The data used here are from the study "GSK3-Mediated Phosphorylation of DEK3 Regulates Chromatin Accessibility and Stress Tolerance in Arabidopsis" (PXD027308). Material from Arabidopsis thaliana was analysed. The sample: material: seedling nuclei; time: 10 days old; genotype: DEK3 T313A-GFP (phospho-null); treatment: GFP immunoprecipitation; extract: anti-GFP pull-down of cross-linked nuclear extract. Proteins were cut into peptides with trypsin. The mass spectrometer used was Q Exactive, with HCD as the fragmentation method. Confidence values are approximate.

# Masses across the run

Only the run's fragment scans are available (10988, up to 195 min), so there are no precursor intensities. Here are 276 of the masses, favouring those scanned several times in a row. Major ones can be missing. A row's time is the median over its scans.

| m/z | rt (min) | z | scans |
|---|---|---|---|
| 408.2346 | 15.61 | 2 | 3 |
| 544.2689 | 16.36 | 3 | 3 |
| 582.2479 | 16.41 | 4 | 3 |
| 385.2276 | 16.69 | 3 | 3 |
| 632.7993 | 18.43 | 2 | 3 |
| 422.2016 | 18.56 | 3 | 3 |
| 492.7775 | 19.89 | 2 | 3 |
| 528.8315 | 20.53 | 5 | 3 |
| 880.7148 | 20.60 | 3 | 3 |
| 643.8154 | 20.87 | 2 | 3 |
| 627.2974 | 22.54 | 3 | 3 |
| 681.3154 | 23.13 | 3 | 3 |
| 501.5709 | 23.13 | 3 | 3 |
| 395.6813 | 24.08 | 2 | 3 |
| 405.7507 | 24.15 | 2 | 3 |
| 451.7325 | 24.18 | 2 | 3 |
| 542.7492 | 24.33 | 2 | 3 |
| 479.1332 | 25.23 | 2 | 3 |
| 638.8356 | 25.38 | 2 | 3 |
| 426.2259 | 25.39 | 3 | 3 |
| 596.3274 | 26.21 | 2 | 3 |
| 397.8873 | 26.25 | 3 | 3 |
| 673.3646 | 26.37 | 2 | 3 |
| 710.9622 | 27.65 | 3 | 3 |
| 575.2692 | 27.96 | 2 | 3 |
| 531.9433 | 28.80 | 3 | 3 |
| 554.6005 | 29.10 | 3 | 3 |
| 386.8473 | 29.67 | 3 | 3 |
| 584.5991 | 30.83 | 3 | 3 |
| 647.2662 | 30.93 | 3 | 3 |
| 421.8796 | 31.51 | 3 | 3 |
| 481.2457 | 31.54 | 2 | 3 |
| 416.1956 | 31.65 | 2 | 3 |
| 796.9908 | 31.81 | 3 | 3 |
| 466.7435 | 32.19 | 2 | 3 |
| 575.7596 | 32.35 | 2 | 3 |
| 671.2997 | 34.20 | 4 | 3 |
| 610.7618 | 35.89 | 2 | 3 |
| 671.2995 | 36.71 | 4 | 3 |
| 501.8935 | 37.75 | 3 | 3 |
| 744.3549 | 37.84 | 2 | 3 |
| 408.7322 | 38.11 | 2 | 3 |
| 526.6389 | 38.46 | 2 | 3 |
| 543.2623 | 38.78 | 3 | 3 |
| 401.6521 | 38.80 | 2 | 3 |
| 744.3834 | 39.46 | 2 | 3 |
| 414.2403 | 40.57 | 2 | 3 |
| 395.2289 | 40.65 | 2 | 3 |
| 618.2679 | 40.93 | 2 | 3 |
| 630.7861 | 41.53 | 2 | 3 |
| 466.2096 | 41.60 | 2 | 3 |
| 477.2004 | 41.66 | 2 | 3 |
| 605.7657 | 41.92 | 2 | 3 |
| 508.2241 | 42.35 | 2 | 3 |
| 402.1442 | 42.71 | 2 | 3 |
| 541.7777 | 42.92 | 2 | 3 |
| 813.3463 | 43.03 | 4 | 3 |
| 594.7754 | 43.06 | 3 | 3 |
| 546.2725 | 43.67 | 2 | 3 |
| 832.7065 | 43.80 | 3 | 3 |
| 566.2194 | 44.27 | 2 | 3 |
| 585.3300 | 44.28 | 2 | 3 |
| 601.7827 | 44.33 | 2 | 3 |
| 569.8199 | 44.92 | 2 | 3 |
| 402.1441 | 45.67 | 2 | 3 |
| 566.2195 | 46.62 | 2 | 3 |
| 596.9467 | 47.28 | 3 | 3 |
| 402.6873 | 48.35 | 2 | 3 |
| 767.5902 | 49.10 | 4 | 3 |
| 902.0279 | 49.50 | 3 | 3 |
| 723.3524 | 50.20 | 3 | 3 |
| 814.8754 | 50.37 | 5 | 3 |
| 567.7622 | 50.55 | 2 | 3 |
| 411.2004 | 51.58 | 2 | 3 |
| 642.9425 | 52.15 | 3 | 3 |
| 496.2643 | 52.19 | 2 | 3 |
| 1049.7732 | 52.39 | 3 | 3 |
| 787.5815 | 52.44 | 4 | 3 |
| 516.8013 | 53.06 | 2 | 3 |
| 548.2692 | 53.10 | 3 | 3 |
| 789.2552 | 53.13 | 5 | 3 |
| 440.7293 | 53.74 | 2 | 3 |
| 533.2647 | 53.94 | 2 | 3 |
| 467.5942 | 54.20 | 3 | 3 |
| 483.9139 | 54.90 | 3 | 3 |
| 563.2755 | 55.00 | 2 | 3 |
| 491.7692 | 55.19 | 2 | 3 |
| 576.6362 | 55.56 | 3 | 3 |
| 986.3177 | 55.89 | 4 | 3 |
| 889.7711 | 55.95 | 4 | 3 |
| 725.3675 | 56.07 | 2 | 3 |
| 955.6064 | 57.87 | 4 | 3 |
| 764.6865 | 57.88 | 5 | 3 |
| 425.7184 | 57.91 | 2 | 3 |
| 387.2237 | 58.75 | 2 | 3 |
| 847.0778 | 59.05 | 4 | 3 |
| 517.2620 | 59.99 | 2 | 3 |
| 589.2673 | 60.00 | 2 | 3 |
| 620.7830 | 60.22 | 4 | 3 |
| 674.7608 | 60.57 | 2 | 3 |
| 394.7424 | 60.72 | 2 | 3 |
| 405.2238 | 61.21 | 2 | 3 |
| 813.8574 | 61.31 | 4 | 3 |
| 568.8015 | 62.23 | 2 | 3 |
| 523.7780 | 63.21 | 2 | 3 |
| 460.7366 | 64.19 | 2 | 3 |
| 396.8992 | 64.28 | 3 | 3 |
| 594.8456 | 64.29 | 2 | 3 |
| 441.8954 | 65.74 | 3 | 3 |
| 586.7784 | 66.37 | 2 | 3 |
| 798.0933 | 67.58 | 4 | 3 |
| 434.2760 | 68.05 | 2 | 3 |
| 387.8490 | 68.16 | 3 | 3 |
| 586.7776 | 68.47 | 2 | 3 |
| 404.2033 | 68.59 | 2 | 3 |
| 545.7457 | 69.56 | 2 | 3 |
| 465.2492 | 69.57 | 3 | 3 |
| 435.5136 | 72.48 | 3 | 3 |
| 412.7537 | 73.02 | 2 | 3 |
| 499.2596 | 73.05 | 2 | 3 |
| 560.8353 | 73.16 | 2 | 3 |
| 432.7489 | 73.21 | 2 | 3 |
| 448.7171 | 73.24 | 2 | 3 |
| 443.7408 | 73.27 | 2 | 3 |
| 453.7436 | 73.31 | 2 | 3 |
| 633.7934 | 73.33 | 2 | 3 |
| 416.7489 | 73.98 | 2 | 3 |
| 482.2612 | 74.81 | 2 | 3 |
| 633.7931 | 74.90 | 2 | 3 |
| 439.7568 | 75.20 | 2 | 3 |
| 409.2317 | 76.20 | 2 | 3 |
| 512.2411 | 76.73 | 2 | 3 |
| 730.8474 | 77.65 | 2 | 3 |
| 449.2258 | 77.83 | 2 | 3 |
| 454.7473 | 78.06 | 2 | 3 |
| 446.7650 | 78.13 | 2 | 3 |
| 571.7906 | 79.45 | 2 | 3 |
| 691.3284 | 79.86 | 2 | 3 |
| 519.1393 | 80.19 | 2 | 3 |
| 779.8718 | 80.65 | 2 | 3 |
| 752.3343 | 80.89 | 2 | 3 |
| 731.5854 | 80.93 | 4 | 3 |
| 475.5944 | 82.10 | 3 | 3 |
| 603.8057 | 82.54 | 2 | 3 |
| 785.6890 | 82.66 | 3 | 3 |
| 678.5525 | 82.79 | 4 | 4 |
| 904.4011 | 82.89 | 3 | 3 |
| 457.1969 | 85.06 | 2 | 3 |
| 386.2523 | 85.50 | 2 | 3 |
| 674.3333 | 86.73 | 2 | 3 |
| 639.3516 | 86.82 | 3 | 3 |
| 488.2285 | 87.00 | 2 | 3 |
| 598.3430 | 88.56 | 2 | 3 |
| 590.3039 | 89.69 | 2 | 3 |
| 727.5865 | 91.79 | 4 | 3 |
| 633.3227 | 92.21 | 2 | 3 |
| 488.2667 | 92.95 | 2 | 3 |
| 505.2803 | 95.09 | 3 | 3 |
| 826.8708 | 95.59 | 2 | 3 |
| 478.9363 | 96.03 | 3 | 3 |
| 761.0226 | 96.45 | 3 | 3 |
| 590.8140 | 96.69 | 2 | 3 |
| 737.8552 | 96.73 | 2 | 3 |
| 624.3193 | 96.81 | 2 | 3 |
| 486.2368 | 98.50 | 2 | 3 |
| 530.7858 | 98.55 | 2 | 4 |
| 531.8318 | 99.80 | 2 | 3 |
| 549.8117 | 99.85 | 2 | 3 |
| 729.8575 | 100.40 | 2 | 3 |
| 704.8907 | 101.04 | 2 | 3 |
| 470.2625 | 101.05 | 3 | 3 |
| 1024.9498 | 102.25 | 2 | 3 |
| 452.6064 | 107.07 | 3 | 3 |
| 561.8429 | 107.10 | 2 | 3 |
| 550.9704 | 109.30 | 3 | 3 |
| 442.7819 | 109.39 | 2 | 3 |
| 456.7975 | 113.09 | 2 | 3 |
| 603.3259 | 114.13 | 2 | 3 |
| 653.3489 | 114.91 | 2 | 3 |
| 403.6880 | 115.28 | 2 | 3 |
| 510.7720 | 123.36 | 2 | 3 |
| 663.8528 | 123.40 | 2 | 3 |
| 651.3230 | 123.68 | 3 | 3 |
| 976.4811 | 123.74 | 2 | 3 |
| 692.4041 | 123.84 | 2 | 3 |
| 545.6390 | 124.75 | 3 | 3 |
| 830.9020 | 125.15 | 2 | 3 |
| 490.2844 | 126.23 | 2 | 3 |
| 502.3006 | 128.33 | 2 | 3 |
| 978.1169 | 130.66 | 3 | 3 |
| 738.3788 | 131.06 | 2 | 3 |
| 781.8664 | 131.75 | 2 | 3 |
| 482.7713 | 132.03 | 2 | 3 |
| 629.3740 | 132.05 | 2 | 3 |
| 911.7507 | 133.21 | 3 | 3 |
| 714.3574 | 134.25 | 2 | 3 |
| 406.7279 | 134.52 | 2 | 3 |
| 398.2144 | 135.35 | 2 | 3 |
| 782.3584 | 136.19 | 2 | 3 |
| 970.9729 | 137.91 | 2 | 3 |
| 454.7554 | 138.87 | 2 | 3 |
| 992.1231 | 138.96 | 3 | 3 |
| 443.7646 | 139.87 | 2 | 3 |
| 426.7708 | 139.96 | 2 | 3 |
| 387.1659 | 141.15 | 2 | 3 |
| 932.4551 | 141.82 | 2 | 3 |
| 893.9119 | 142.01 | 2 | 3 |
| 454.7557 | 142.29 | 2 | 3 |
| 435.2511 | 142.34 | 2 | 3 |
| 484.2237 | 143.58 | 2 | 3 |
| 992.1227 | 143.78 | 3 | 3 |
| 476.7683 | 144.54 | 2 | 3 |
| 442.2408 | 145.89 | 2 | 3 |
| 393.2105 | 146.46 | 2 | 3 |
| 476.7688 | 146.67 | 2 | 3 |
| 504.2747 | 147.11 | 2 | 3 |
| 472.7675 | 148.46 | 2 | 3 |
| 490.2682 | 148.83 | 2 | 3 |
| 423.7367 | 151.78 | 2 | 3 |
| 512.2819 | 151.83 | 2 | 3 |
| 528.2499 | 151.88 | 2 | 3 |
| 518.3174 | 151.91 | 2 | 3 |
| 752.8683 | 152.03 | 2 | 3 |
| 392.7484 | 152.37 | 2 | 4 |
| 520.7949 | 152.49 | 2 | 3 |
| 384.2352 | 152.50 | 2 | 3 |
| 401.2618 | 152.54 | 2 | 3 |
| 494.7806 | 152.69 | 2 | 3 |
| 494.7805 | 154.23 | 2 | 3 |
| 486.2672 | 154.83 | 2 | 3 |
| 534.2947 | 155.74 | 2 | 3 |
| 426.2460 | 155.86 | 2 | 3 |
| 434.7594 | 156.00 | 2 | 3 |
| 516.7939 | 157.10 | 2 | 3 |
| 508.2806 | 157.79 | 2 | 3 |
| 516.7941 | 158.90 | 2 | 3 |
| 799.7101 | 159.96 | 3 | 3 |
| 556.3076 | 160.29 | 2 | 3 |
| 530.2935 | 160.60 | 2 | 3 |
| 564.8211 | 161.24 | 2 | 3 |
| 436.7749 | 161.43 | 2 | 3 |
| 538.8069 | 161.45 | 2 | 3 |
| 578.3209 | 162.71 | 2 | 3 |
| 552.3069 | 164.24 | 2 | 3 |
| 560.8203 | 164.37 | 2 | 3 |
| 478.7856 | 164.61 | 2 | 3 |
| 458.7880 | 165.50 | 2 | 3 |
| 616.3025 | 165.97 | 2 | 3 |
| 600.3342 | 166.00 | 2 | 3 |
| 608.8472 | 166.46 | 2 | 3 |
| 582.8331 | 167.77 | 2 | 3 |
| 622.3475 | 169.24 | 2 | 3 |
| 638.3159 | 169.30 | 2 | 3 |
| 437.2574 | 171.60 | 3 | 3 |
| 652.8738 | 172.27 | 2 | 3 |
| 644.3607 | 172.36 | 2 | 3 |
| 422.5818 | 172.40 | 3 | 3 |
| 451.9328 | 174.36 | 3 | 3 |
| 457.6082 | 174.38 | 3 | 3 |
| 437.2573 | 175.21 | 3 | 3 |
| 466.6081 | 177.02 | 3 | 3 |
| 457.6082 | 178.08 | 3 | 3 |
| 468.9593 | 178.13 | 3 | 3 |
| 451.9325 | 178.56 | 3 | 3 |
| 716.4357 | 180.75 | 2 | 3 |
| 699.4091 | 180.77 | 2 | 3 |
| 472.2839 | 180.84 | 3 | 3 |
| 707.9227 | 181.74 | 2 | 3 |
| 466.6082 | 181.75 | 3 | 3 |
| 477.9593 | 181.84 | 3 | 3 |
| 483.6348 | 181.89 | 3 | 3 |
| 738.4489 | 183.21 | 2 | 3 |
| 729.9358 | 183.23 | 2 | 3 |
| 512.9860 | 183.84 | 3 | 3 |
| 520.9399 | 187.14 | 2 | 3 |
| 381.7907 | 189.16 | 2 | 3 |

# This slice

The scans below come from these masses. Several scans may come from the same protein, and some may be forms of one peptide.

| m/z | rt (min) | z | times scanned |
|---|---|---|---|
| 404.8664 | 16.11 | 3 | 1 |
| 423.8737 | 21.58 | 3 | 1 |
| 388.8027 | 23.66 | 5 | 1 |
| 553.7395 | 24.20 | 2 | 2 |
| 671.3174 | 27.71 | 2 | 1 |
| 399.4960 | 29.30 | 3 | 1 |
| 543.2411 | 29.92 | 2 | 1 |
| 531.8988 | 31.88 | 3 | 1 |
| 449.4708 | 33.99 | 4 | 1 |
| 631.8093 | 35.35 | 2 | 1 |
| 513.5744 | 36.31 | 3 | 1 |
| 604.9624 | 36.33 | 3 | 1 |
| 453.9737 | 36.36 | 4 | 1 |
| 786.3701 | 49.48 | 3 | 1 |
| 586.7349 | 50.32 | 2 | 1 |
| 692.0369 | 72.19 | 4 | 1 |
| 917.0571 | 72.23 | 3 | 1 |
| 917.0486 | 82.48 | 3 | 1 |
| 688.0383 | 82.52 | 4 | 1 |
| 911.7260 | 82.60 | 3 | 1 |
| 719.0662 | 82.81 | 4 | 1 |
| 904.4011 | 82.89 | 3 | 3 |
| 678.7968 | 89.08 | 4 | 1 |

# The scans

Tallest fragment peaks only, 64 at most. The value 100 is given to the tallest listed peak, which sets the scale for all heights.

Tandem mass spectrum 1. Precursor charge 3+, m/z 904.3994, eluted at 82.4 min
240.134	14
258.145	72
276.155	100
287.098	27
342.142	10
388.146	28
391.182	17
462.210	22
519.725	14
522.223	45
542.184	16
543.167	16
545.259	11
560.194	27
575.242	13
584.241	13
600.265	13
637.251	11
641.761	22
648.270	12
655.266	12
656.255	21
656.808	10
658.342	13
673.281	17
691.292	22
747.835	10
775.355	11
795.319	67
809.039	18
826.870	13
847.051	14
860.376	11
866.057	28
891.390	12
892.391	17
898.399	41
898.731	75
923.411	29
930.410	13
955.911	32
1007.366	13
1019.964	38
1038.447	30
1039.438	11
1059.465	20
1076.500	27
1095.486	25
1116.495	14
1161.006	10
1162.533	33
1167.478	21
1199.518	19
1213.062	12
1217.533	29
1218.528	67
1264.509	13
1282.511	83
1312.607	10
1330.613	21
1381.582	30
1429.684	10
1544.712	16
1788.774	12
Matches:
1) DGNTGDIKEEGTLVDEDKGTDMDEK (99%)
Protein: DEK domain-containing chromatin-associated protein 3 (DEK3, Q9SUA1)
Fragment ions: y2 = 276.155, y3 = 391.182, y4 = 522.223, y5 = 637.251, y7 = 795.319, y8 = 923.411, y8^2+ = 462.210, y9 = 1038.447, y9^2+ = 519.725, y10 = 1167.478, y10^2+ = 584.241, y11 = 1282.511, y11^2+ = 641.761, y12 = 1381.582, y12^2+ = 691.292, y13^2+ = 747.835, y15^2+ = 826.870, y16^2+ = 891.390, y17^2+ = 955.911, y18^2+ = 1019.964, y19^2+ = 1076.500, y21^2+ = 1162.533, y22^2+ = 1213.062, y22^3+ = 809.039, y23^3+ = 847.051, y24^3+ = 866.057, b3 = 287.098, b4 = 388.146, b6 = 560.194, b7 = 673.281, b9 = 930.410, b10 = 1059.465, b11 = 1116.495, b12 = 1217.533, b13 = 1330.613, b14 = 1429.684, b15 = 1544.712, b17 = 1788.774, b21^2+ = 1095.486, b22^2+ = 1161.006, b23^2+ = 1218.528, y2-18 = 258.145, y10-18^2+ = 575.242, y11-18 = 1264.509, b6-18 = 542.184, b6-17 = 543.167, b7-18 = 655.266, b7-17 = 656.255, b12-18 = 1199.518, b12-18^2+ = 600.265, b13-18 = 1312.607, b13-18^2+ = 656.808, prec-18^3+ = 898.399, prec-17^3+ = 898.731

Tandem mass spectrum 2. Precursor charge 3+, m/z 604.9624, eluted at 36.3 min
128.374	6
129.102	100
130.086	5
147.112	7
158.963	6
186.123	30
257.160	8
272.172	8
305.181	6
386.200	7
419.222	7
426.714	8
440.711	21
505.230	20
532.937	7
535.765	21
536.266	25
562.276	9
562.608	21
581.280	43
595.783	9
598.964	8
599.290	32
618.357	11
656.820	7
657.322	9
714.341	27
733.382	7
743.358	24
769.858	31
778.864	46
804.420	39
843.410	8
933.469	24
Matches:
1) AGKEDIQ(deam)HEADKANGTK (95%)
Protein: DEK domain-containing chromatin-associated protein 3 (DEK3, Q9SUA1)
Fragment ions: y1 = 147.112, y3 = 305.181, y4 = 419.222, y6 = 618.357, y7 = 733.382, y8 = 804.420, y9 = 933.469, y10^2+ = 535.765, y12^2+ = 656.820, y13^2+ = 714.341, y14^2+ = 778.864, y15^3+ = 562.276, y16^3+ = 581.280, b3 = 257.160, b4 = 386.200, b7 = 743.358, b8^2+ = 440.711, b9^2+ = 505.230, y1-18 = 129.102, y1-17 = 130.086, y14-18^2+ = 769.858, prec-18^3+ = 598.964, prec-17^3+ = 599.290, internal GK = 186.123, y10^2+ isotope = 536.266, y12^2+ isotope = 657.322

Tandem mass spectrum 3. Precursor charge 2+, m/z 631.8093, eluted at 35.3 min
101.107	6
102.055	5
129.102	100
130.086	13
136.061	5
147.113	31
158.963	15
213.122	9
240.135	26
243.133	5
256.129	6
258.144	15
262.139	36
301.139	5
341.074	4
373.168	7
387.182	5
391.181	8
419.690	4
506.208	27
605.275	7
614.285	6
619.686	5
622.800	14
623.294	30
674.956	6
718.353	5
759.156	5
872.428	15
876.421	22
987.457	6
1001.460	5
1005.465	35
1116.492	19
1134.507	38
Matches:
1) KEEGTLVDEDK (99%)
Protein: DEK domain-containing chromatin-associated protein 3 (DEK3, Q9SUA1)
Fragment ions: y1 = 147.113, y2 = 262.139, y3 = 391.181, y4 = 506.208, y5 = 605.275, y6 = 718.353, y8 = 876.421, y9 = 1005.465, y10 = 1134.507, b2 = 258.144, b3 = 387.182, b8 = 872.428, b9 = 1001.460, b10 = 1116.492, y1-18 = 129.102, y1-17 = 130.086, y3-18 = 373.168, y9-18 = 987.457, b2-18 = 240.135, a1 = 101.107, prec-18^2+ = 622.800, prec-17^2+ = 623.294, Imm-E = 102.055

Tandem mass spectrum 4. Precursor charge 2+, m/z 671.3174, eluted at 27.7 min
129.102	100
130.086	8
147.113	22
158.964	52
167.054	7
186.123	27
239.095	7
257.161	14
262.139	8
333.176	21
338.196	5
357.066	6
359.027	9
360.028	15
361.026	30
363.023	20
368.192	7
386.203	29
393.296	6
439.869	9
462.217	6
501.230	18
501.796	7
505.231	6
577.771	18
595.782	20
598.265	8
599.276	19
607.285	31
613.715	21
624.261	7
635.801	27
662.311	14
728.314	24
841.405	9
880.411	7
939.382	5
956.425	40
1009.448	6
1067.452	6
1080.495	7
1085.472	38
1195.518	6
Compared with scan 2, this peptide measures about 471.25 Da lighter. Shared peaks include that scan's b3, b4, b9^2+ and y1. Moved by the same mass: that scan's y7 to 262.139 (y2 here), y8 to 333.176 (y3 here), y9 to 462.217 (y4 here).
Matches:
1) AGKEDIQ(deam)HEADK (99%)
Protein: DEK domain-containing chromatin-associated protein 3 (DEK3, Q9SUA1)
Fragment ions: y1 = 147.113, y2 = 262.139, y3 = 333.176, y4 = 462.217, y5 = 599.276, y6 = 728.314, y7 = 841.405, y8 = 956.425, y9 = 1085.472, y10^2+ = 607.285, y11^2+ = 635.801, b3 = 257.161, b4 = 386.203, b5 = 501.230, b8 = 880.411, b9 = 1009.448, b9^2+ = 505.231, b10 = 1080.495, b11 = 1195.518, b11^2+ = 598.265, y1-18 = 129.102, y1-17 = 130.086, y9-18 = 1067.452, b4-18 = 368.192, prec-18^2+ = 662.311, internal GK = 186.123

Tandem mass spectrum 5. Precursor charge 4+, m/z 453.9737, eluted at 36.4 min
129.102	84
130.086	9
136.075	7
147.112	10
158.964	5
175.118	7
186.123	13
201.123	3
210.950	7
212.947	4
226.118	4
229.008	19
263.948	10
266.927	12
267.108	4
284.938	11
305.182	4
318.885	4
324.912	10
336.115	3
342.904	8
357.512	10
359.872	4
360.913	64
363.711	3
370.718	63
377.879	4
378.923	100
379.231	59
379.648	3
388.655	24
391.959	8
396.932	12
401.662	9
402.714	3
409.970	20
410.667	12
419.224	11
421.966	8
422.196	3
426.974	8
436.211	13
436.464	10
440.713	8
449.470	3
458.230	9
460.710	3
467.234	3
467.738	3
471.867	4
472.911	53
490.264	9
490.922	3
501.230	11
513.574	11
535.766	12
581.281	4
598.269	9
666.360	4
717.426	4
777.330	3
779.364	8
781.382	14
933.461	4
The same neutral mass as scan 2, at another charge and at about the same time. The peaks in common include that scan's b8^2+, y1, y3, y4, y9, y10^2+ and y16^3+.
Matches:
1) AGKEDIQ(deam)HEADKANGTK (85%)
Protein: DEK domain-containing chromatin-associated protein 3 (DEK3, Q9SUA1)
Fragment ions: y1 = 147.112, y3 = 305.182, y4 = 419.224, y5 = 490.264, y8^2+ = 402.714, y9 = 933.461, y9^2+ = 467.234, y10^2+ = 535.766, y10^3+ = 357.512, y16^3+ = 581.281, y16^4+ = 436.211, b5 = 501.230, b8^2+ = 440.713, b11^2+ = 598.269, y1-18 = 129.102, y1-17 = 130.086, y9-18^2+ = 458.230, prec-18^4+ = 449.470, y16^4+ isotope = 436.464, y9^2+ isotope = 467.738

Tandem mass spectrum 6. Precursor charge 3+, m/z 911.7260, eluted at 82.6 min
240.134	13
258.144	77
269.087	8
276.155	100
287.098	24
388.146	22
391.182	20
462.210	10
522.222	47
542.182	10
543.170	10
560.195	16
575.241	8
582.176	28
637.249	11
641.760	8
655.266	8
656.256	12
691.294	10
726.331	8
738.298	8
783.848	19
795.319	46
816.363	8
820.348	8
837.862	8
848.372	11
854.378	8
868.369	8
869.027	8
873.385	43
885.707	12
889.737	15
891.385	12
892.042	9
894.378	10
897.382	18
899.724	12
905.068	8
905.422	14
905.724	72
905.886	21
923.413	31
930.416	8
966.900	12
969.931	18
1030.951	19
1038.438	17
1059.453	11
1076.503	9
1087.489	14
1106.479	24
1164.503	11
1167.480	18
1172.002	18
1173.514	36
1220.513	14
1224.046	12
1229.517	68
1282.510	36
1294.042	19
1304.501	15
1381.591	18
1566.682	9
Matches: no reliable match

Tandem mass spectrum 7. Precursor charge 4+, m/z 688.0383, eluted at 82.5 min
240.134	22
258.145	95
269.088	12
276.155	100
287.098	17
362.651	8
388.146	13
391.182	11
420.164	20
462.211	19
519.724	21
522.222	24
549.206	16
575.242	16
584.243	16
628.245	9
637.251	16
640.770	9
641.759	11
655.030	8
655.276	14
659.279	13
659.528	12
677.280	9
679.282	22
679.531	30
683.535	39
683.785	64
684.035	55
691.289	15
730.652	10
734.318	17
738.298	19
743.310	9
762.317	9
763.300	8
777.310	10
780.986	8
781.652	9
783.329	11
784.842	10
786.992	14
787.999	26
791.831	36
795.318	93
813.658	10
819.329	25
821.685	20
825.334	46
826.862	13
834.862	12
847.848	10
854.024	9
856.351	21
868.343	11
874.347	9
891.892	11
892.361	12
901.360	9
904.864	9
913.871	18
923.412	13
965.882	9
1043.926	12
Compared with scan 1, the neutral mass is about 37.95 Da heavier. The peaks in common include that scan's y7, y8, y8^2+, y9^2+, y10^2+, y11^2+, y12^2+ and y15^2+. Shifted by that mass, divided by the ion's charge: that scan's y22^3+ to 821.685.
Matches:
1) DGNTGDIKEEGTLVDEDKGTDMDEK with a calcium ion in place of two protons (+37.947 Da) (unlocalised) (90%)
Protein: DEK domain-containing chromatin-associated protein 3 (DEK3, Q9SUA1)
Fragment ions: y2 = 276.155, y3 = 391.182, y4 = 522.222, y5 = 637.251, y6 = 738.298, y7 = 795.318, y8 = 923.412, y8^2+ = 462.211, y9^2+ = 519.724, y10^2+ = 584.243, y11^2+ = 641.759, y12^2+ = 691.289, y15^2+ = 826.862, y21^3+ = 787.999, y22^3+ = 821.685, y24^4+ = 659.279, b3 = 287.098, b4 = 388.146, b8^2+ = 420.164, b10^2+ = 549.206, b12^2+ = 628.245, b14^2+ = 734.318, b15^2+ = 791.831, b16^2+ = 856.351, b17^2+ = 913.871, b21^3+ = 743.310, b22^3+ = 786.992, b23^3+ = 825.334, b24^3+ = 868.343, y2-18 = 258.145, y7-18 = 777.310, y10-18^2+ = 575.242, b3-18 = 269.088, b17-18^2+ = 904.864, prec-18^4+ = 683.535, prec-17^4+ = 683.785, y24^4+ isotope = 659.528, prec-17^4+ isotope = 684.035

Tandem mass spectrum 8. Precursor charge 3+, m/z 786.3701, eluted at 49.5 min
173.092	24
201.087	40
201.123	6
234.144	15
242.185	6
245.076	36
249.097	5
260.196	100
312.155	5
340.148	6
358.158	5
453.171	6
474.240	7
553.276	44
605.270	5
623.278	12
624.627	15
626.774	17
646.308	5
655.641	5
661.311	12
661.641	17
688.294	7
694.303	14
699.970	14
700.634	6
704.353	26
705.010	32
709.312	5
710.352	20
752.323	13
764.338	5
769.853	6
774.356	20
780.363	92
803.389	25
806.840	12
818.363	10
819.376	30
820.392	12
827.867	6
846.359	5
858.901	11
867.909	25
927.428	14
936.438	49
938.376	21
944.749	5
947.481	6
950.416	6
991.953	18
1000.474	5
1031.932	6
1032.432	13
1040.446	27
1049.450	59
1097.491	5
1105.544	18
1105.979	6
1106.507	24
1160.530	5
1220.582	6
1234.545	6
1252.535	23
Matches:
1) EDIQHEADKAN(deam)GTKDGNTGDIK (99%)
Protein: DEK domain-containing chromatin-associated protein 3 (DEK3, Q9SUA1)
Fragment ions: y2 = 260.196, y7 = 704.353, y8 = 819.376, y9 = 947.481, y9^2+ = 474.240, y11 = 1105.544, y11^2+ = 553.276, y12 = 1220.582, y13^2+ = 646.308, y14^2+ = 710.352, y16^2+ = 803.389, y17^2+ = 867.909, y18^2+ = 936.438, y19^2+ = 1000.474, y20^3+ = 705.010, b2 = 245.076, b3 = 358.158, b5 = 623.278, b6 = 752.323, b8 = 938.376, b11 = 1252.535, b11^2+ = 626.774, b14^2+ = 769.853, b19^2+ = 991.953, b20^2+ = 1049.450, b21^2+ = 1105.979, y2-18 = 242.185, y17-18^2+ = 858.901, y18-18^2+ = 927.428, b3-18 = 340.148, b5-18 = 605.270, b11-18 = 1234.545, b15-18^2+ = 818.363, b20-18^2+ = 1040.446, b21-17^2+ = 1097.491, prec-18^3+ = 780.363, internal EA-28 = 173.092, internal EA = 201.087, internal HEAD = 453.171

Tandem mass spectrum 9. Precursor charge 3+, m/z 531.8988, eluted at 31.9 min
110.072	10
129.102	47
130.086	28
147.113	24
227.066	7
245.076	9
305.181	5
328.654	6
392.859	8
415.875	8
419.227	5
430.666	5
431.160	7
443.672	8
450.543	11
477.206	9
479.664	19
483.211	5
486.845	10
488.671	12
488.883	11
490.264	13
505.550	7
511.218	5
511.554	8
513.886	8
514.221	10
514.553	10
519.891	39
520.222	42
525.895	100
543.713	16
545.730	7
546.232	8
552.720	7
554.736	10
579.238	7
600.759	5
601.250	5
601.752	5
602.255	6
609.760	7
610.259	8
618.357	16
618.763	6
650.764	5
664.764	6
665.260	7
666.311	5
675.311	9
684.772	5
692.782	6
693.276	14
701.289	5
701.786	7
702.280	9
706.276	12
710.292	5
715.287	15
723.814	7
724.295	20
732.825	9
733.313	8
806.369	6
Against scan 2, this peptide measures about 219.19 Da lighter. Shared peaks include that scan's y1, y3, y4 and y6.
Matches:
1) EDIQHEADKANGTK plus a calcium ion in place of two protons (+37.947 Da), site not determined (90%)
Protein: DEK domain-containing chromatin-associated protein 3 (DEK3, Q9SUA1)
Fragment ions: y1 = 147.113, y3 = 305.181, y4 = 419.227, y5 = 490.264, y6 = 618.357, y10^2+ = 554.736, y11^2+ = 618.763, y12^2+ = 675.311, y12^3+ = 450.543, y13^2+ = 732.825, y13^3+ = 488.883, b2 = 245.076, b7^2+ = 431.160, b8^2+ = 488.671, b9^2+ = 552.720, b13^2+ = 724.295, y1-18 = 129.102, y1-17 = 130.086, y9-18^2+ = 477.206, y10-18^2+ = 545.730, y10-17^2+ = 546.232, y11-18^2+ = 609.760, y11-17^2+ = 610.259, y12-18^2+ = 666.311, y13-18^2+ = 723.814, b2-18 = 227.066, b8-18^2+ = 479.664, b9-18^2+ = 543.713, b10-18^2+ = 579.238, b12-18^2+ = 664.764, b12-17^2+ = 665.260, b13-18^2+ = 715.287, prec-18^3+ = 525.895, Imm-H = 110.072

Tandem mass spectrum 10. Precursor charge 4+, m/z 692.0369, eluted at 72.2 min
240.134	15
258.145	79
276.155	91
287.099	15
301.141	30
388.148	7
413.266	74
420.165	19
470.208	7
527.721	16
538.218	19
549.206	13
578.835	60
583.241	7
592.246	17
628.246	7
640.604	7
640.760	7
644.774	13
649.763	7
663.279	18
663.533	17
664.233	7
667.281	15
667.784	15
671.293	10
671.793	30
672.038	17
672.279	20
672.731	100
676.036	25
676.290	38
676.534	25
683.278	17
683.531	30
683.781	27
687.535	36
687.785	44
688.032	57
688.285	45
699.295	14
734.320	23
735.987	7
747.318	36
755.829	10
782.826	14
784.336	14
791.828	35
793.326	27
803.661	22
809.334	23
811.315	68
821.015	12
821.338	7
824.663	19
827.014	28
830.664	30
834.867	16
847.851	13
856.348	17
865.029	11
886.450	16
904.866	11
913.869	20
Relative to scan 7, this peptide measures about 15.99 Da heavier. The peaks in common include that scan's b4, b10^2+, b12^2+, b14^2+, b15^2+, b16^2+, b17^2+ and y2. Moved by the same mass, divided by the ion's charge: that scan's b23^3+ to 830.664, y4 to 538.218, y7 to 811.315, y8^2+ to 470.208, y9^2+ to 527.721.
Matches:
1) DGNTGDIKEEGTLVDEDKGTDM(ox)DEK plus a calcium ion in place of two protons (+37.947 Da), site not determined (90%)
Protein: DEK domain-containing chromatin-associated protein 3 (DEK3, Q9SUA1)
Fragment ions: y2 = 276.155, y4 = 538.218, y7 = 811.315, y8^2+ = 470.208, y9^2+ = 527.721, y10^2+ = 592.246, y11^2+ = 649.763, y12^2+ = 699.295, y13^2+ = 755.829, y15^2+ = 834.867, y19^3+ = 735.987, y21^3+ = 793.326, y22^3+ = 827.014, y23^3+ = 865.029, y24^4+ = 663.279, b3 = 287.099, b4 = 388.148, b10^2+ = 549.206, b12^2+ = 628.246, b14^2+ = 734.320, b15^2+ = 791.828, b16^2+ = 856.348, b17^2+ = 913.869, b19^3+ = 671.293, b23^3+ = 830.664, y2-18 = 258.145, y10-18^2+ = 583.241, y11-18^2+ = 640.760, y13-17^2+ = 747.318, b8-17 = 784.336, b15-18^2+ = 782.826, b16-17^2+ = 847.851, b17-18^2+ = 904.866, prec-64^4+ = 676.036, prec-18^4+ = 687.535, prec-17^4+ = 687.785, y24^4+ isotope = 663.533, prec-64^4+ isotope = 676.290, prec-17^4+ isotope = 688.032, prec-17^4+ 2nd isotope = 688.285

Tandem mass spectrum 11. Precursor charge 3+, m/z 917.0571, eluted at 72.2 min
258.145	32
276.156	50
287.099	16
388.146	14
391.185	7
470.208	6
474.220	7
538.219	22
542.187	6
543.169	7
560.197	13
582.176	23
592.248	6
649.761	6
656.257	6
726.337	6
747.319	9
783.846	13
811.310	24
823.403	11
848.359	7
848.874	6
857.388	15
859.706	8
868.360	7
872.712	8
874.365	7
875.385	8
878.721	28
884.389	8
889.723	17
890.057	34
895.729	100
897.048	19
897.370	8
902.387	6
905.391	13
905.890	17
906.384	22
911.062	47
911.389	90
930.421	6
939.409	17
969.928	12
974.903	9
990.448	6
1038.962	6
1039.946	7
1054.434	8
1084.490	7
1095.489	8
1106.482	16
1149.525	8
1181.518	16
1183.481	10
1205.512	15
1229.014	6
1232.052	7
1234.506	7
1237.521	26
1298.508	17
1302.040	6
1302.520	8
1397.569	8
Against scan 10, the neutral mass is about 15.97 Da lighter. Shared peaks include scan 10's b3, b4, y2, y4, y7, y8^2+, y10^2+ and y11^2+. Moved by the same mass, divided by the ion's charge: that scan's b14^2+ to 726.337, b15^2+ to 783.846, b16^2+ to 848.359, b17^2+ to 905.890, y23^3+ to 859.706.
Matches:
1) DGNTGDIKEEGTLVDEDKGTDM(ox)DEK with a sodium ion in place of a proton (+21.982 Da) (unlocalised) (90%)
Protein: DEK domain-containing chromatin-associated protein 3 (DEK3, Q9SUA1)
Fragment ions: y2 = 276.156, y3 = 391.185, y4 = 538.219, y7 = 811.310, y8 = 939.409, y8^2+ = 470.208, y9 = 1054.434, y10 = 1183.481, y10^2+ = 592.248, y11 = 1298.508, y11^2+ = 649.761, y12 = 1397.569, y17^2+ = 974.903, y18^2+ = 1038.962, y19^2+ = 1095.489, y21^2+ = 1181.518, y22^2+ = 1232.052, y23^3+ = 859.706, y24^3+ = 878.721, b3 = 287.099, b4 = 388.146, b6 = 560.197, b9 = 930.421, b14^2+ = 726.337, b15^2+ = 783.846, b16^2+ = 848.359, b17^2+ = 905.890, b18^2+ = 969.928, b21^2+ = 1106.482, b23^2+ = 1237.521, b24^2+ = 1302.040, y2-18 = 258.145, y4-64 = 474.220, y11-64 = 1234.506, y13-17^2+ = 747.319, y21-64^2+ = 1149.525, b6-18 = 542.187, b6-17 = 543.169, b7-17 = 656.257, b17-17^2+ = 897.370, b20-18^2+ = 1039.946, b23-17^2+ = 1229.014, prec-64^3+ = 895.729, prec-18^3+ = 911.062, prec-17^3+ = 911.389, b17^2+ isotope = 906.384

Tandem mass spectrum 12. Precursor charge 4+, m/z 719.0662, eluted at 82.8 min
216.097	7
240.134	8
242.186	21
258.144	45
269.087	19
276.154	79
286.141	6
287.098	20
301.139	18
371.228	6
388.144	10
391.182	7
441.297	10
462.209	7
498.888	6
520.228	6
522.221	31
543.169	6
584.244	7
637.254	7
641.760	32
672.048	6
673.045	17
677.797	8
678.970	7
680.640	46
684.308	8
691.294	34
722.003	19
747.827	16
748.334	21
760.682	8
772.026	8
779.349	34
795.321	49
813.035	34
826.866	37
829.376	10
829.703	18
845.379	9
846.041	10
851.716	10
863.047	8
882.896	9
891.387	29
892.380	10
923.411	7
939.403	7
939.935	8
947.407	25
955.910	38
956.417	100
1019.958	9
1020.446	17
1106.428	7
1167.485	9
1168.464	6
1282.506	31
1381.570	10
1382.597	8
Against scan 1, this peptide measures about 162.06 Da heavier. The peaks in common include that scan's y11, y11^2+, y12, y12^2+, y13^2+, y15^2+, y16^2+ and y17^2+. Shifted by that mass, divided by the ion's charge: that scan's y22^3+ to 863.047.
Matches:
1) DGNTGDIK(hex)EEGTLVDEDKGTDMDEK (80%)
Protein: DEK domain-containing chromatin-associated protein 3 (DEK3, Q9SUA1), if the peptide is right
Fragment ions: y2 = 276.154, y3 = 391.182, y4 = 522.221, y5 = 637.254, y7 = 795.321, y8 = 923.411, y8^2+ = 462.209, y10 = 1167.485, y10^2+ = 584.244, y11 = 1282.506, y11^2+ = 641.760, y12 = 1381.570, y12^2+ = 691.294, y13^2+ = 747.827, y13^3+ = 498.888, y15^2+ = 826.866, y16^2+ = 891.387, y17^2+ = 955.910, y19^3+ = 772.026, y21^3+ = 829.376, y22^3+ = 863.047, b3 = 287.098, b4 = 388.144, y2-18 = 258.144, y9-18 = 1020.446, y17-17^2+ = 947.407, b3-18 = 269.087, b6-17 = 543.169, b15-17^2+ = 845.379, internal NT = 216.097, internal GDI = 286.141, internal GTLV = 371.228, y13^2+ isotope = 748.334, y21^3+ isotope = 829.703

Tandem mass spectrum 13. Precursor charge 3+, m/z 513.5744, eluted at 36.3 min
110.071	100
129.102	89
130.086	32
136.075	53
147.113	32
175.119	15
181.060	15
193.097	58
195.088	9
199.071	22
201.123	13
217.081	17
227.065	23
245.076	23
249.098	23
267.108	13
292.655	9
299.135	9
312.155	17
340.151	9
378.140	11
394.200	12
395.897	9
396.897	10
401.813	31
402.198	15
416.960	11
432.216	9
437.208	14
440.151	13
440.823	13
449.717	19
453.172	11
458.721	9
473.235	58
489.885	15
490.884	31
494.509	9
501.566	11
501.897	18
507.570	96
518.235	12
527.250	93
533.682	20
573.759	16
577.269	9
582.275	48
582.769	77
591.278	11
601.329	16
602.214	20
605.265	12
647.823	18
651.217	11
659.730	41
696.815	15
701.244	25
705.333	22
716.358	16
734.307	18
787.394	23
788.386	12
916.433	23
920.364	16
Compared with scan 9, this peptide measures about 54.97 Da lighter. The peaks in common include that scan's b2 and y1. Shifted by that mass, divided by the ion's charge: that scan's y10^2+ to 527.250, y11^2+ to 591.278, y12^2+ to 647.823, y12^3+ to 432.216, y13^2+ to 705.333.
Matches:
1) EDIQHEADKAN(-nh3)GTK (70%)
Protein: DEK domain-containing chromatin-associated protein 3 (DEK3, Q9SUA1), if the peptide is right
Fragment ions: y1 = 147.113, y4 = 402.198, y5 = 473.235, y6 = 601.329, y7 = 716.358, y8 = 787.394, y8^2+ = 394.200, y9 = 916.433, y9^2+ = 458.721, y10^2+ = 527.250, y11^2+ = 591.278, y12^2+ = 647.823, y12^3+ = 432.216, y13^2+ = 705.333, b2 = 245.076, y1-18 = 129.102, y1-17 = 130.086, y6-17^2+ = 292.655, y9-18^2+ = 449.717, y11-18^2+ = 582.275, y11-17^2+ = 582.769, b2-18 = 227.065, b3-18 = 340.151, b5-18 = 605.265, b6-18 = 734.307, b8-18 = 920.364, a2 = 217.081, prec-18^3+ = 507.570, internal HE-18 = 249.098, internal HE = 267.108, internal HEAD = 453.172, Imm-H = 110.071

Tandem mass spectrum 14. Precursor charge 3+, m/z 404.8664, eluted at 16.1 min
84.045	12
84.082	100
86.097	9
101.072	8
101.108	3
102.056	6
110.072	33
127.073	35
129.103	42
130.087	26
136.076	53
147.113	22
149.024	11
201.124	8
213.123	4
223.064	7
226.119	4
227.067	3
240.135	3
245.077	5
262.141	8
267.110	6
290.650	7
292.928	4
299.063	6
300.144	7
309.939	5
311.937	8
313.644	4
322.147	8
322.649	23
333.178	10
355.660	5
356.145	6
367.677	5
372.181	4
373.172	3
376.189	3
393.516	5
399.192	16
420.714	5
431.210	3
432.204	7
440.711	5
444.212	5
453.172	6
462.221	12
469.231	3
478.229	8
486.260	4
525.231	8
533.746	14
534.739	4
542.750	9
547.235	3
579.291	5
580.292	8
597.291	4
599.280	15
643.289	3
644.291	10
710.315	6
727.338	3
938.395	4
Relative to scan 4, this peptide measures about 129.04 Da lighter. Shared peaks include that scan's y1, y2, y3, y4 and y5. Moved by the same mass, divided by the ion's charge: that scan's b9^2+ to 440.711 (b7^2+ here), b11^2+ to 533.746 (b9^2+ here), y10^2+ to 542.750 (y9^2+ here).
Matches:
1) KEDIQHEADK (99%)
Protein: DEK domain-containing chromatin-associated protein 3 (DEK3, Q9SUA1)
Fragment ions: y1 = 147.113, y2 = 262.141, y3 = 333.178, y4 = 462.221, y5 = 599.280, y5^2+ = 300.144, y6 = 727.338, y7^2+ = 420.714, y8^2+ = 478.229, y9^2+ = 542.750, b3 = 373.172, b4 = 486.260, b6^2+ = 376.189, b7^2+ = 440.711, b9^2+ = 533.746, y1-18 = 129.103, y1-17 = 130.087, y4-18 = 444.212, y6-17 = 710.315, y6-17^2+ = 355.660, b2-18 = 240.135, b3-17 = 356.145, b4-17 = 469.231, b5-17 = 597.291, b6-17^2+ = 367.677, b7-17^2+ = 432.204, b9-17^2+ = 525.231, a1 = 101.108, prec-17^3+ = 399.192, internal HEAD = 453.172, Imm-E-18 = 84.045, Imm-K-17 = 84.082, Imm-L/I = 86.097, Imm-Q = 101.072, Imm-E = 102.056, Imm-H = 110.072

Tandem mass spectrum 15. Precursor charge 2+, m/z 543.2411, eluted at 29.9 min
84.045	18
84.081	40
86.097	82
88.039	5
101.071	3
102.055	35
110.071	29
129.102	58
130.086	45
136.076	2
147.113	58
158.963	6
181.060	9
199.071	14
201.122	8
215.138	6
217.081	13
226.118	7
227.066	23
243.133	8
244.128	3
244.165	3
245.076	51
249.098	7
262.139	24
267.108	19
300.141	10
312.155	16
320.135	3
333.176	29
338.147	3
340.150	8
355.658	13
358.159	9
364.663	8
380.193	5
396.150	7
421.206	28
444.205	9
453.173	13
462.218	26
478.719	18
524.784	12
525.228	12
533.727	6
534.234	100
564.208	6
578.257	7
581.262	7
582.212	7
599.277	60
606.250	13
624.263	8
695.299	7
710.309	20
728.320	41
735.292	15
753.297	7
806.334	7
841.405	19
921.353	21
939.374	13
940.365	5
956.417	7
Compared with scan 4, this peptide measures about 256.15 Da lighter. The peaks in common include that scan's y1, y2, y3, y4, y5, y6 and y7. Shifted by that mass: scan 4's b5 to 245.076 (b2 here), b8 to 624.263 (b5 here), b9 to 753.297 (b6 here), b11 to 939.374 (b8 here).
Matches:
1) EDIQ(deam)HEADK (99%)
Protein: DEK domain-containing chromatin-associated protein 3 (DEK3, Q9SUA1)
Fragment ions: y1 = 147.113, y2 = 262.139, y3 = 333.176, y4 = 462.218, y5 = 599.277, y5^2+ = 300.141, y6 = 728.320, y6^2+ = 364.663, y7 = 841.405, y7^2+ = 421.206, y8^2+ = 478.719, b2 = 245.076, b3 = 358.159, b5 = 624.263, b6 = 753.297, b8 = 939.374, y1-18 = 129.102, y1-17 = 130.086, y2-18 = 244.128, y4-18 = 444.205, y5-18 = 581.262, y6-18 = 710.309, y6-18^2+ = 355.658, b2-18 = 227.066, b3-18 = 340.150, b5-18 = 606.250, b6-18 = 735.292, b7-18 = 806.334, b8-18 = 921.353, a1 = 102.055, a2 = 217.081, prec-18^2+ = 534.234, internal IQ(deam)-28 = 215.138, internal IQ(deam) = 243.133, internal Q(deam)H = 267.108, internal HEA-18 = 320.135, internal HEA = 338.147, internal IQ(deam)H = 380.193, internal Q(deam)HE = 396.150, internal HEAD = 453.173, Imm-E-18 = 84.045, Imm-K-17 = 84.081, Imm-L/I = 86.097, Imm-D = 88.039, Imm-H = 110.071

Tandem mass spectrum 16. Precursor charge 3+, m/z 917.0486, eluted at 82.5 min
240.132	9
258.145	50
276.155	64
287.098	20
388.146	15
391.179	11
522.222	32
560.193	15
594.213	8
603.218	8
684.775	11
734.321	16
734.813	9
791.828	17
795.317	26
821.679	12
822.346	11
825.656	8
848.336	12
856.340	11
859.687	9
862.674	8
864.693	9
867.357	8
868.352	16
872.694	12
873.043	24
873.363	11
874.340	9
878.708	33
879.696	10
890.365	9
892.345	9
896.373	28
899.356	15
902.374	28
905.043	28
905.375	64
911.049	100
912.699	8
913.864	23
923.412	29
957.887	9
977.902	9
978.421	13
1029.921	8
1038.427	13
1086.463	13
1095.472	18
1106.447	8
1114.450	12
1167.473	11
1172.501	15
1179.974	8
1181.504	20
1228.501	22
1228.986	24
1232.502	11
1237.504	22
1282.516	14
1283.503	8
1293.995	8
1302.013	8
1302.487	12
Same neutral mass as scan 7, at another charge and at about the same time. A modification may sit on another residue here, which would move the fragments between the two sites. Shared peaks include that scan's b16^2+, b17^2+, y2, y3, y4, y7, y8 and y22^3+.
Matches:
1) DGNTGDIKEEGTLVDEDKGTDMDEK with a calcium ion in place of two protons (+37.947 Da) (unlocalised) (90%)
Protein: DEK domain-containing chromatin-associated protein 3 (DEK3, Q9SUA1)
Fragment ions: y2 = 276.155, y3 = 391.179, y4 = 522.222, y7 = 795.317, y8 = 923.412, y9 = 1038.427, y10 = 1167.473, y11 = 1282.516, y19^2+ = 1095.472, y21^2+ = 1181.504, y22^3+ = 821.679, y24^3+ = 878.708, b3 = 287.098, b4 = 388.146, b6 = 560.193, b13^2+ = 684.775, b14^2+ = 734.321, b15^2+ = 791.828, b16^2+ = 856.340, b17^2+ = 913.864, b18^2+ = 977.902, b21^2+ = 1114.450, b22^2+ = 1179.974, b23^2+ = 1237.504, b24^2+ = 1302.013, y2-18 = 258.145, y18-18^2+ = 1029.921, y19-18^2+ = 1086.463, y21-18^2+ = 1172.501, b23-18^2+ = 1228.501, b23-17^2+ = 1228.986, prec-18^3+ = 911.049

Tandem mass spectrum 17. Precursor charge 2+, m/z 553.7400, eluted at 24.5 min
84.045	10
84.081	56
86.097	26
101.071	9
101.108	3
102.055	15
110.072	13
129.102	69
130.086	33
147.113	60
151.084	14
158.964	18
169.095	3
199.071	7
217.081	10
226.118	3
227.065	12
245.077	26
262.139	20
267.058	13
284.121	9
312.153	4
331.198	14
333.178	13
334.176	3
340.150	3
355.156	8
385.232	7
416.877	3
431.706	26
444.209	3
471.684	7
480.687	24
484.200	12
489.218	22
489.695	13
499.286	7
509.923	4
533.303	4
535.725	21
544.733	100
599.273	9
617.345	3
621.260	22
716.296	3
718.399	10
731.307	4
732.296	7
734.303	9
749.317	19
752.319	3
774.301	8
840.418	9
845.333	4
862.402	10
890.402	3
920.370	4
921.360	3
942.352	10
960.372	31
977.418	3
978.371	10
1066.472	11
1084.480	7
Against scan 15, the neutral mass is about 21.00 Da heavier. The peaks in common include that scan's b2, y1, y2 and y3. Moved by the same mass, divided by the ion's charge: scan 15's b6 to 774.301, b8 to 960.372, y6 to 749.317, y7 to 862.402, y7^2+ to 431.706.
Matches:
1) EDIQHEADK and a sodium ion in place of a proton (+21.982 Da), position not fixed by the fragments (90%)
Protein: DEK domain-containing chromatin-associated protein 3 (DEK3, Q9SUA1)
Fragment ions: y1 = 147.113, y2 = 262.139, y3 = 333.178, y4 = 484.200, y5 = 621.260, y6 = 749.317, y7 = 862.402, y7^2+ = 431.706, y8^2+ = 489.218, b2 = 245.077, b6 = 774.301, b7 = 845.333, b8 = 960.372, b8^2+ = 480.687, y1-18 = 129.102, y1-17 = 130.086, y6-18 = 731.307, y6-17 = 732.296, b2-18 = 227.065, b3-18 = 340.150, b8-18 = 942.352, b8-18^2+ = 471.684, a1 = 102.055, a2 = 217.081, prec-18^2+ = 544.733, Imm-E-18 = 84.045, Imm-K-17 = 84.081, Imm-L/I = 86.097, Imm-Q = 101.071, Imm-K = 101.108, Imm-H = 110.072

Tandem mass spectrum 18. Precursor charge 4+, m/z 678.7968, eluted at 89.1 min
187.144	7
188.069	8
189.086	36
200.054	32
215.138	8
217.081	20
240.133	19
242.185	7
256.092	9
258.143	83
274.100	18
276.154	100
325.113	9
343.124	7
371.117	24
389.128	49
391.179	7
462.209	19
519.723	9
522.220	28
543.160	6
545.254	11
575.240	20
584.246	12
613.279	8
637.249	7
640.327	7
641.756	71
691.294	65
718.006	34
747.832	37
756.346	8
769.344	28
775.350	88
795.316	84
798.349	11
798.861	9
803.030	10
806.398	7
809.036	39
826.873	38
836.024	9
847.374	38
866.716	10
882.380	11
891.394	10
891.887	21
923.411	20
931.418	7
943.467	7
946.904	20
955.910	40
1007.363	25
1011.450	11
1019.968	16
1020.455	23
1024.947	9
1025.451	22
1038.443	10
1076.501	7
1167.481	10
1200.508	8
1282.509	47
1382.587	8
Relative to scan 1, the neutral mass is about 0.98 Da heavier. The peaks in common include scan 1's y12^2+, y13^2+, y15^2+, y16^2+, y17^2+, y18^2+, y19^2+ and y22^3+. Moved by the same mass, divided by the ion's charge: scan 1's b4 to 389.128, y23^3+ to 847.374.
Matches:
1) DGN(deam)TGDIKEEGTLVDEDKGTDMDEK (90%)
Protein: DEK domain-containing chromatin-associated protein 3 (DEK3, Q9SUA1)
Fragment ions: y2 = 276.154, y3 = 391.179, y4 = 522.220, y5 = 637.249, y7 = 795.316, y8 = 923.411, y8^2+ = 462.209, y9 = 1038.443, y9^2+ = 519.723, y10 = 1167.481, y10^2+ = 584.246, y11 = 1282.509, y11^2+ = 641.756, y12^2+ = 691.294, y13^2+ = 747.832, y14^2+ = 798.349, y15^2+ = 826.873, y16^2+ = 891.394, y17^2+ = 955.910, y18^2+ = 1019.968, y19^2+ = 1076.501, y19^3+ = 718.006, y20^3+ = 756.346, y21^3+ = 775.350, y22^3+ = 809.036, y23^3+ = 847.374, b4 = 389.128, y2-18 = 258.143, y10-18^2+ = 575.240, y16-18^2+ = 882.380, y17-18^2+ = 946.904, y18-17^2+ = 1011.450, b4-18 = 371.117, b6-18 = 543.160, b12-18 = 1200.508, internal TL-28 = 187.144, internal N(deam)T-28 = 189.086, internal TL = 215.138, internal N(deam)T = 217.081, internal IK = 242.185, internal GN(deam)T-18 = 256.092, internal GN(deam)T = 274.100

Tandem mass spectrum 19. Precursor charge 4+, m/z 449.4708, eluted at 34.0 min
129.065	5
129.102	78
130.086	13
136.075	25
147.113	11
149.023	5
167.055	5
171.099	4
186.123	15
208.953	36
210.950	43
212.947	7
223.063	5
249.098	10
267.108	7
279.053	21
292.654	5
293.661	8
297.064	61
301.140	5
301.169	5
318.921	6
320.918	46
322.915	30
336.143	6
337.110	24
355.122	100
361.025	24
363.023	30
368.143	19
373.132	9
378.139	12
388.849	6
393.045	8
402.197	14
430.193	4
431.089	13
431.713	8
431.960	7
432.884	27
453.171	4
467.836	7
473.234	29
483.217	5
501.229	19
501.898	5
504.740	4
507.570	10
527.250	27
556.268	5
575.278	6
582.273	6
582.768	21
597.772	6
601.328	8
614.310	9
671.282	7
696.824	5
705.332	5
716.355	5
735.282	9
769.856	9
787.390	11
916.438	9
Against scan 2, this peptide measures about 18.01 Da lighter. Shared peaks include that scan's y1. Moved by the same mass, divided by the ion's charge: scan 2's y13^2+ to 705.332, y14^2+ to 769.856, y15^3+ to 556.268, y16^3+ to 575.278.
Matches:
1) AGKEDIQHEADKAN(-nh3)GTK (70%)
Protein: DEK domain-containing chromatin-associated protein 3 (DEK3, Q9SUA1), if the peptide is right
Fragment ions: y1 = 147.113, y4 = 402.197, y5 = 473.234, y6 = 601.328, y6^2+ = 301.169, y7 = 716.355, y8 = 787.390, y9 = 916.438, y10^2+ = 527.250, y13^2+ = 705.332, y14^2+ = 769.856, y15^3+ = 556.268, y16^3+ = 575.278, y16^4+ = 431.713, b2 = 129.065, b5 = 501.229, b6 = 614.310, b9^2+ = 504.740, b11^2+ = 597.772, y1-18 = 129.102, y1-17 = 130.086, y6-17^2+ = 292.654, y11-18^2+ = 582.273, y11-17^2+ = 582.768, y13-17^2+ = 696.824, b5-18 = 483.217, internal GKED = 430.193, internal HEAD = 453.171

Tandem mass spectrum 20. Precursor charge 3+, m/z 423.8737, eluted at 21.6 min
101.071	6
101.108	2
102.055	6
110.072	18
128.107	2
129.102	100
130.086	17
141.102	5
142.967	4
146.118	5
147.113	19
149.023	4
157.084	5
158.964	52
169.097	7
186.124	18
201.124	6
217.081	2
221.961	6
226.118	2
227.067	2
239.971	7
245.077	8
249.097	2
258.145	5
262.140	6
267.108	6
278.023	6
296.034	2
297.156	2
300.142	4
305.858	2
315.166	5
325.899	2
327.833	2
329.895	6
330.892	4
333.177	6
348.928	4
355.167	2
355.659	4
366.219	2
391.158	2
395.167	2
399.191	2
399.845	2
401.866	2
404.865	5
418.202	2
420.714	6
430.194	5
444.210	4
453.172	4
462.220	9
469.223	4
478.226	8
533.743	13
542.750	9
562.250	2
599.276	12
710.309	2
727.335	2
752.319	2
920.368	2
Relative to scan 14, the neutral mass is about 57.02 Da heavier. Recurring here: that scan's y3, y4, y5, y5^2+, y6, y7^2+, y8^2+ and y9^2+. Shifted by that mass, divided by the ion's charge: that scan's b3 to 430.194 (b4 here), b7^2+ to 469.223 (b8^2+ here), b9^2+ to 562.250 (b10^2+ here).
Matches:
1) GKEDIQHEADK (99%)
Protein: DEK domain-containing chromatin-associated protein 3 (DEK3, Q9SUA1)
Fragment ions: y1 = 147.113, y2 = 262.140, y3 = 333.177, y4 = 462.220, y5 = 599.276, y5^2+ = 300.142, y6 = 727.335, y7^2+ = 420.714, y8^2+ = 478.226, y9^2+ = 542.750, y10^3+ = 404.865, b2 = 186.124, b3 = 315.166, b4 = 430.194, b8^2+ = 469.223, b10^2+ = 562.250, y1-18 = 129.102, y1-17 = 130.086, y4-18 = 444.210, y6-17 = 710.309, y6-18^2+ = 355.167, y6-17^2+ = 355.659, y9-18^2+ = 533.743, b2-17 = 169.097, b3-18 = 297.156, prec-17^3+ = 418.202, internal QHE = 395.167, internal HEAD = 453.172, Imm-Q = 101.071, Imm-K = 101.108, Imm-E = 102.055, Imm-H = 110.072

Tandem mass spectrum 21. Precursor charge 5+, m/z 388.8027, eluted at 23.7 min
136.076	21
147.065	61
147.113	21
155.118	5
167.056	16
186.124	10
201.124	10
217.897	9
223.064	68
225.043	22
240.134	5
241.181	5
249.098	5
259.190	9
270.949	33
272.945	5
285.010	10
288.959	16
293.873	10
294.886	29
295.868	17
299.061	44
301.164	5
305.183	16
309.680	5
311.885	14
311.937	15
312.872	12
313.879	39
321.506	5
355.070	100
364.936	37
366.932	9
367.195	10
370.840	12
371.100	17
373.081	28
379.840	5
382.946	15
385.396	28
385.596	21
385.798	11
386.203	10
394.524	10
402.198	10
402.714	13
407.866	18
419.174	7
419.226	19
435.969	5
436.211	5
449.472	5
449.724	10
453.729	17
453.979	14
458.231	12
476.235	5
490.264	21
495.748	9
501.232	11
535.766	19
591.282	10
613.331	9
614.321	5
Compared with scan 5, this peptide measures about 127.11 Da heavier. Recurring here: that scan's y1, y3, y4, y5, y8^2+ and y10^2+.
Matches:
1) KAGKEDIQHEADKANGTK (99%)
Protein: DEK domain-containing chromatin-associated protein 3 (DEK3, Q9SUA1)
Fragment ions: y1 = 147.113, y3 = 305.183, y4 = 419.226, y5 = 490.264, y6^2+ = 309.680, y7^2+ = 367.195, y8^2+ = 402.714, y10^2+ = 535.766, y13^3+ = 476.235, y4-17 = 402.198, y6-17^2+ = 301.164, y9-18^2+ = 458.231, y11-17^2+ = 591.282, b3-17 = 240.134, b9-17^2+ = 495.748, prec-17^5+ = 385.396, prec-17^5+ isotope = 385.596, prec-17^5+ 2nd isotope = 385.798

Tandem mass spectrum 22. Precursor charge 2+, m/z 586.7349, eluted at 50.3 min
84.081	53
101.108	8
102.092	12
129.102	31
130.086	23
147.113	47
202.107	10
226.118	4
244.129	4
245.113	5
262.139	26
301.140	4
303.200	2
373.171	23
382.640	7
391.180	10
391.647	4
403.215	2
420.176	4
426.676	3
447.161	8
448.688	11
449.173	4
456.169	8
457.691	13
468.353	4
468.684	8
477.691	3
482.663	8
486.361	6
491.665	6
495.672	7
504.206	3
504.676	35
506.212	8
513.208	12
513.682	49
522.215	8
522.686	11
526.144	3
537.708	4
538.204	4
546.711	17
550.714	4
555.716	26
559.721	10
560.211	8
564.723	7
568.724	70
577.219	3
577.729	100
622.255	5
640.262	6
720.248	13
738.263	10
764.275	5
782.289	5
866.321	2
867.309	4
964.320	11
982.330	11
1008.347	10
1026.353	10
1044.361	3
Matches: unidentified

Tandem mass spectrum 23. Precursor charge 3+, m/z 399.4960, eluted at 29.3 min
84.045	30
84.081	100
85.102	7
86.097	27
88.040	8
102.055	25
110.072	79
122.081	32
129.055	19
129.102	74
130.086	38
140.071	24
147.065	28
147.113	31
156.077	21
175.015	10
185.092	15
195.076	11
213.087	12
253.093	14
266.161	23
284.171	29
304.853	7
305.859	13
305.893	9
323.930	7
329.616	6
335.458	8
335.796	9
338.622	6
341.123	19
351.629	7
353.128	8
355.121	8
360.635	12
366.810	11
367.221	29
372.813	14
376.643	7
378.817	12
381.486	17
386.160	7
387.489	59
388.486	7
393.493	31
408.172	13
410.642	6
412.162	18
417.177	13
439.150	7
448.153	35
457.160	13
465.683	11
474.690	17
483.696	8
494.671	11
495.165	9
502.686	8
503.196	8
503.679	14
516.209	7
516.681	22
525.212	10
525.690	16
Matches: no reliable match

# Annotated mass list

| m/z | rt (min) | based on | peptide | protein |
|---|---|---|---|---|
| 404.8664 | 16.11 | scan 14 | KEDIQHEADK | DEK3 |
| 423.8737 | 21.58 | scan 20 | GKEDIQHEADK | DEK3 |
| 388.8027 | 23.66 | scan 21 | KAGKEDIQHEADKANGTK | DEK3 |
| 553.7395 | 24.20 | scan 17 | EDIQHEADK and a sodium ion in place of a proton (+21.982 Da), position not fixed by the fragments | DEK3 |
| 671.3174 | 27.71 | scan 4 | AGKEDIQ(deam)HEADK | DEK3 |
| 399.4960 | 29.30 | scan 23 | no label | - |
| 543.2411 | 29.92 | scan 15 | EDIQ(deam)HEADK | DEK3 |
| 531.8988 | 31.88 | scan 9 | EDIQHEADKANGTK plus a calcium ion in place of two protons (+37.947 Da), site not determined | DEK3 |
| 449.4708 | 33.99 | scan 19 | AGKEDIQHEADKAN(-nh3)GTK (uncertain) | DEK3, if the peptide is right |
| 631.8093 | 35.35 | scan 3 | KEEGTLVDEDK | DEK3 |
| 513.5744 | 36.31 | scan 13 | EDIQHEADKAN(-nh3)GTK (uncertain) | DEK3, if the peptide is right |
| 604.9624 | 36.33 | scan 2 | AGKEDIQ(deam)HEADKANGTK | DEK3 |
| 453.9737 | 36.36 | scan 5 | AGKEDIQ(deam)HEADKANGTK | DEK3 |
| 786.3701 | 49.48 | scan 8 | EDIQHEADKAN(deam)GTKDGNTGDIK | DEK3 |
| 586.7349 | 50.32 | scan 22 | no label | - |
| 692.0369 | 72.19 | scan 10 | DGNTGDIKEEGTLVDEDKGTDM(ox)DEK and a calcium ion in place of two protons (+37.947 Da), position not fixed by the fragments | DEK3 |
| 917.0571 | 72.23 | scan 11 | DGNTGDIKEEGTLVDEDKGTDM(ox)DEK with a sodium ion in place of a proton (+21.982 Da); the site is not settled | DEK3 |
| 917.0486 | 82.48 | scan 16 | DGNTGDIKEEGTLVDEDKGTDMDEK plus a calcium ion in place of two protons (+37.947 Da), site not determined | DEK3 |
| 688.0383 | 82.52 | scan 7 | DGNTGDIKEEGTLVDEDKGTDMDEK, carrying a calcium ion in place of two protons (+37.947 Da) at an undetermined site | DEK3 |
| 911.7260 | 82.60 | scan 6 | no label | - |
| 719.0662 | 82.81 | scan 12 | DGNTGDIK(hex)EEGTLVDEDKGTDMDEK (uncertain) | DEK3, if the peptide is right |
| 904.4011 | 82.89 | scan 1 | DGNTGDIKEEGTLVDEDKGTDMDEK | DEK3 |
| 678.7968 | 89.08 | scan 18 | DGN(deam)TGDIKEEGTLVDEDKGTDMDEK | DEK3 |

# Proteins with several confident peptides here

- Scans 1, 2, 3, 4, 5, 7, 8, 9, 10, 11, 14, 15, 16, 17, 18, 20 and 21: 10 peptides of DEK domain-containing chromatin-associated protein 3 (DEK3, Q9SUA1). These scans cover residues 157-199 of its 763 residues. Scans 12, 13 and 19 may belong here too.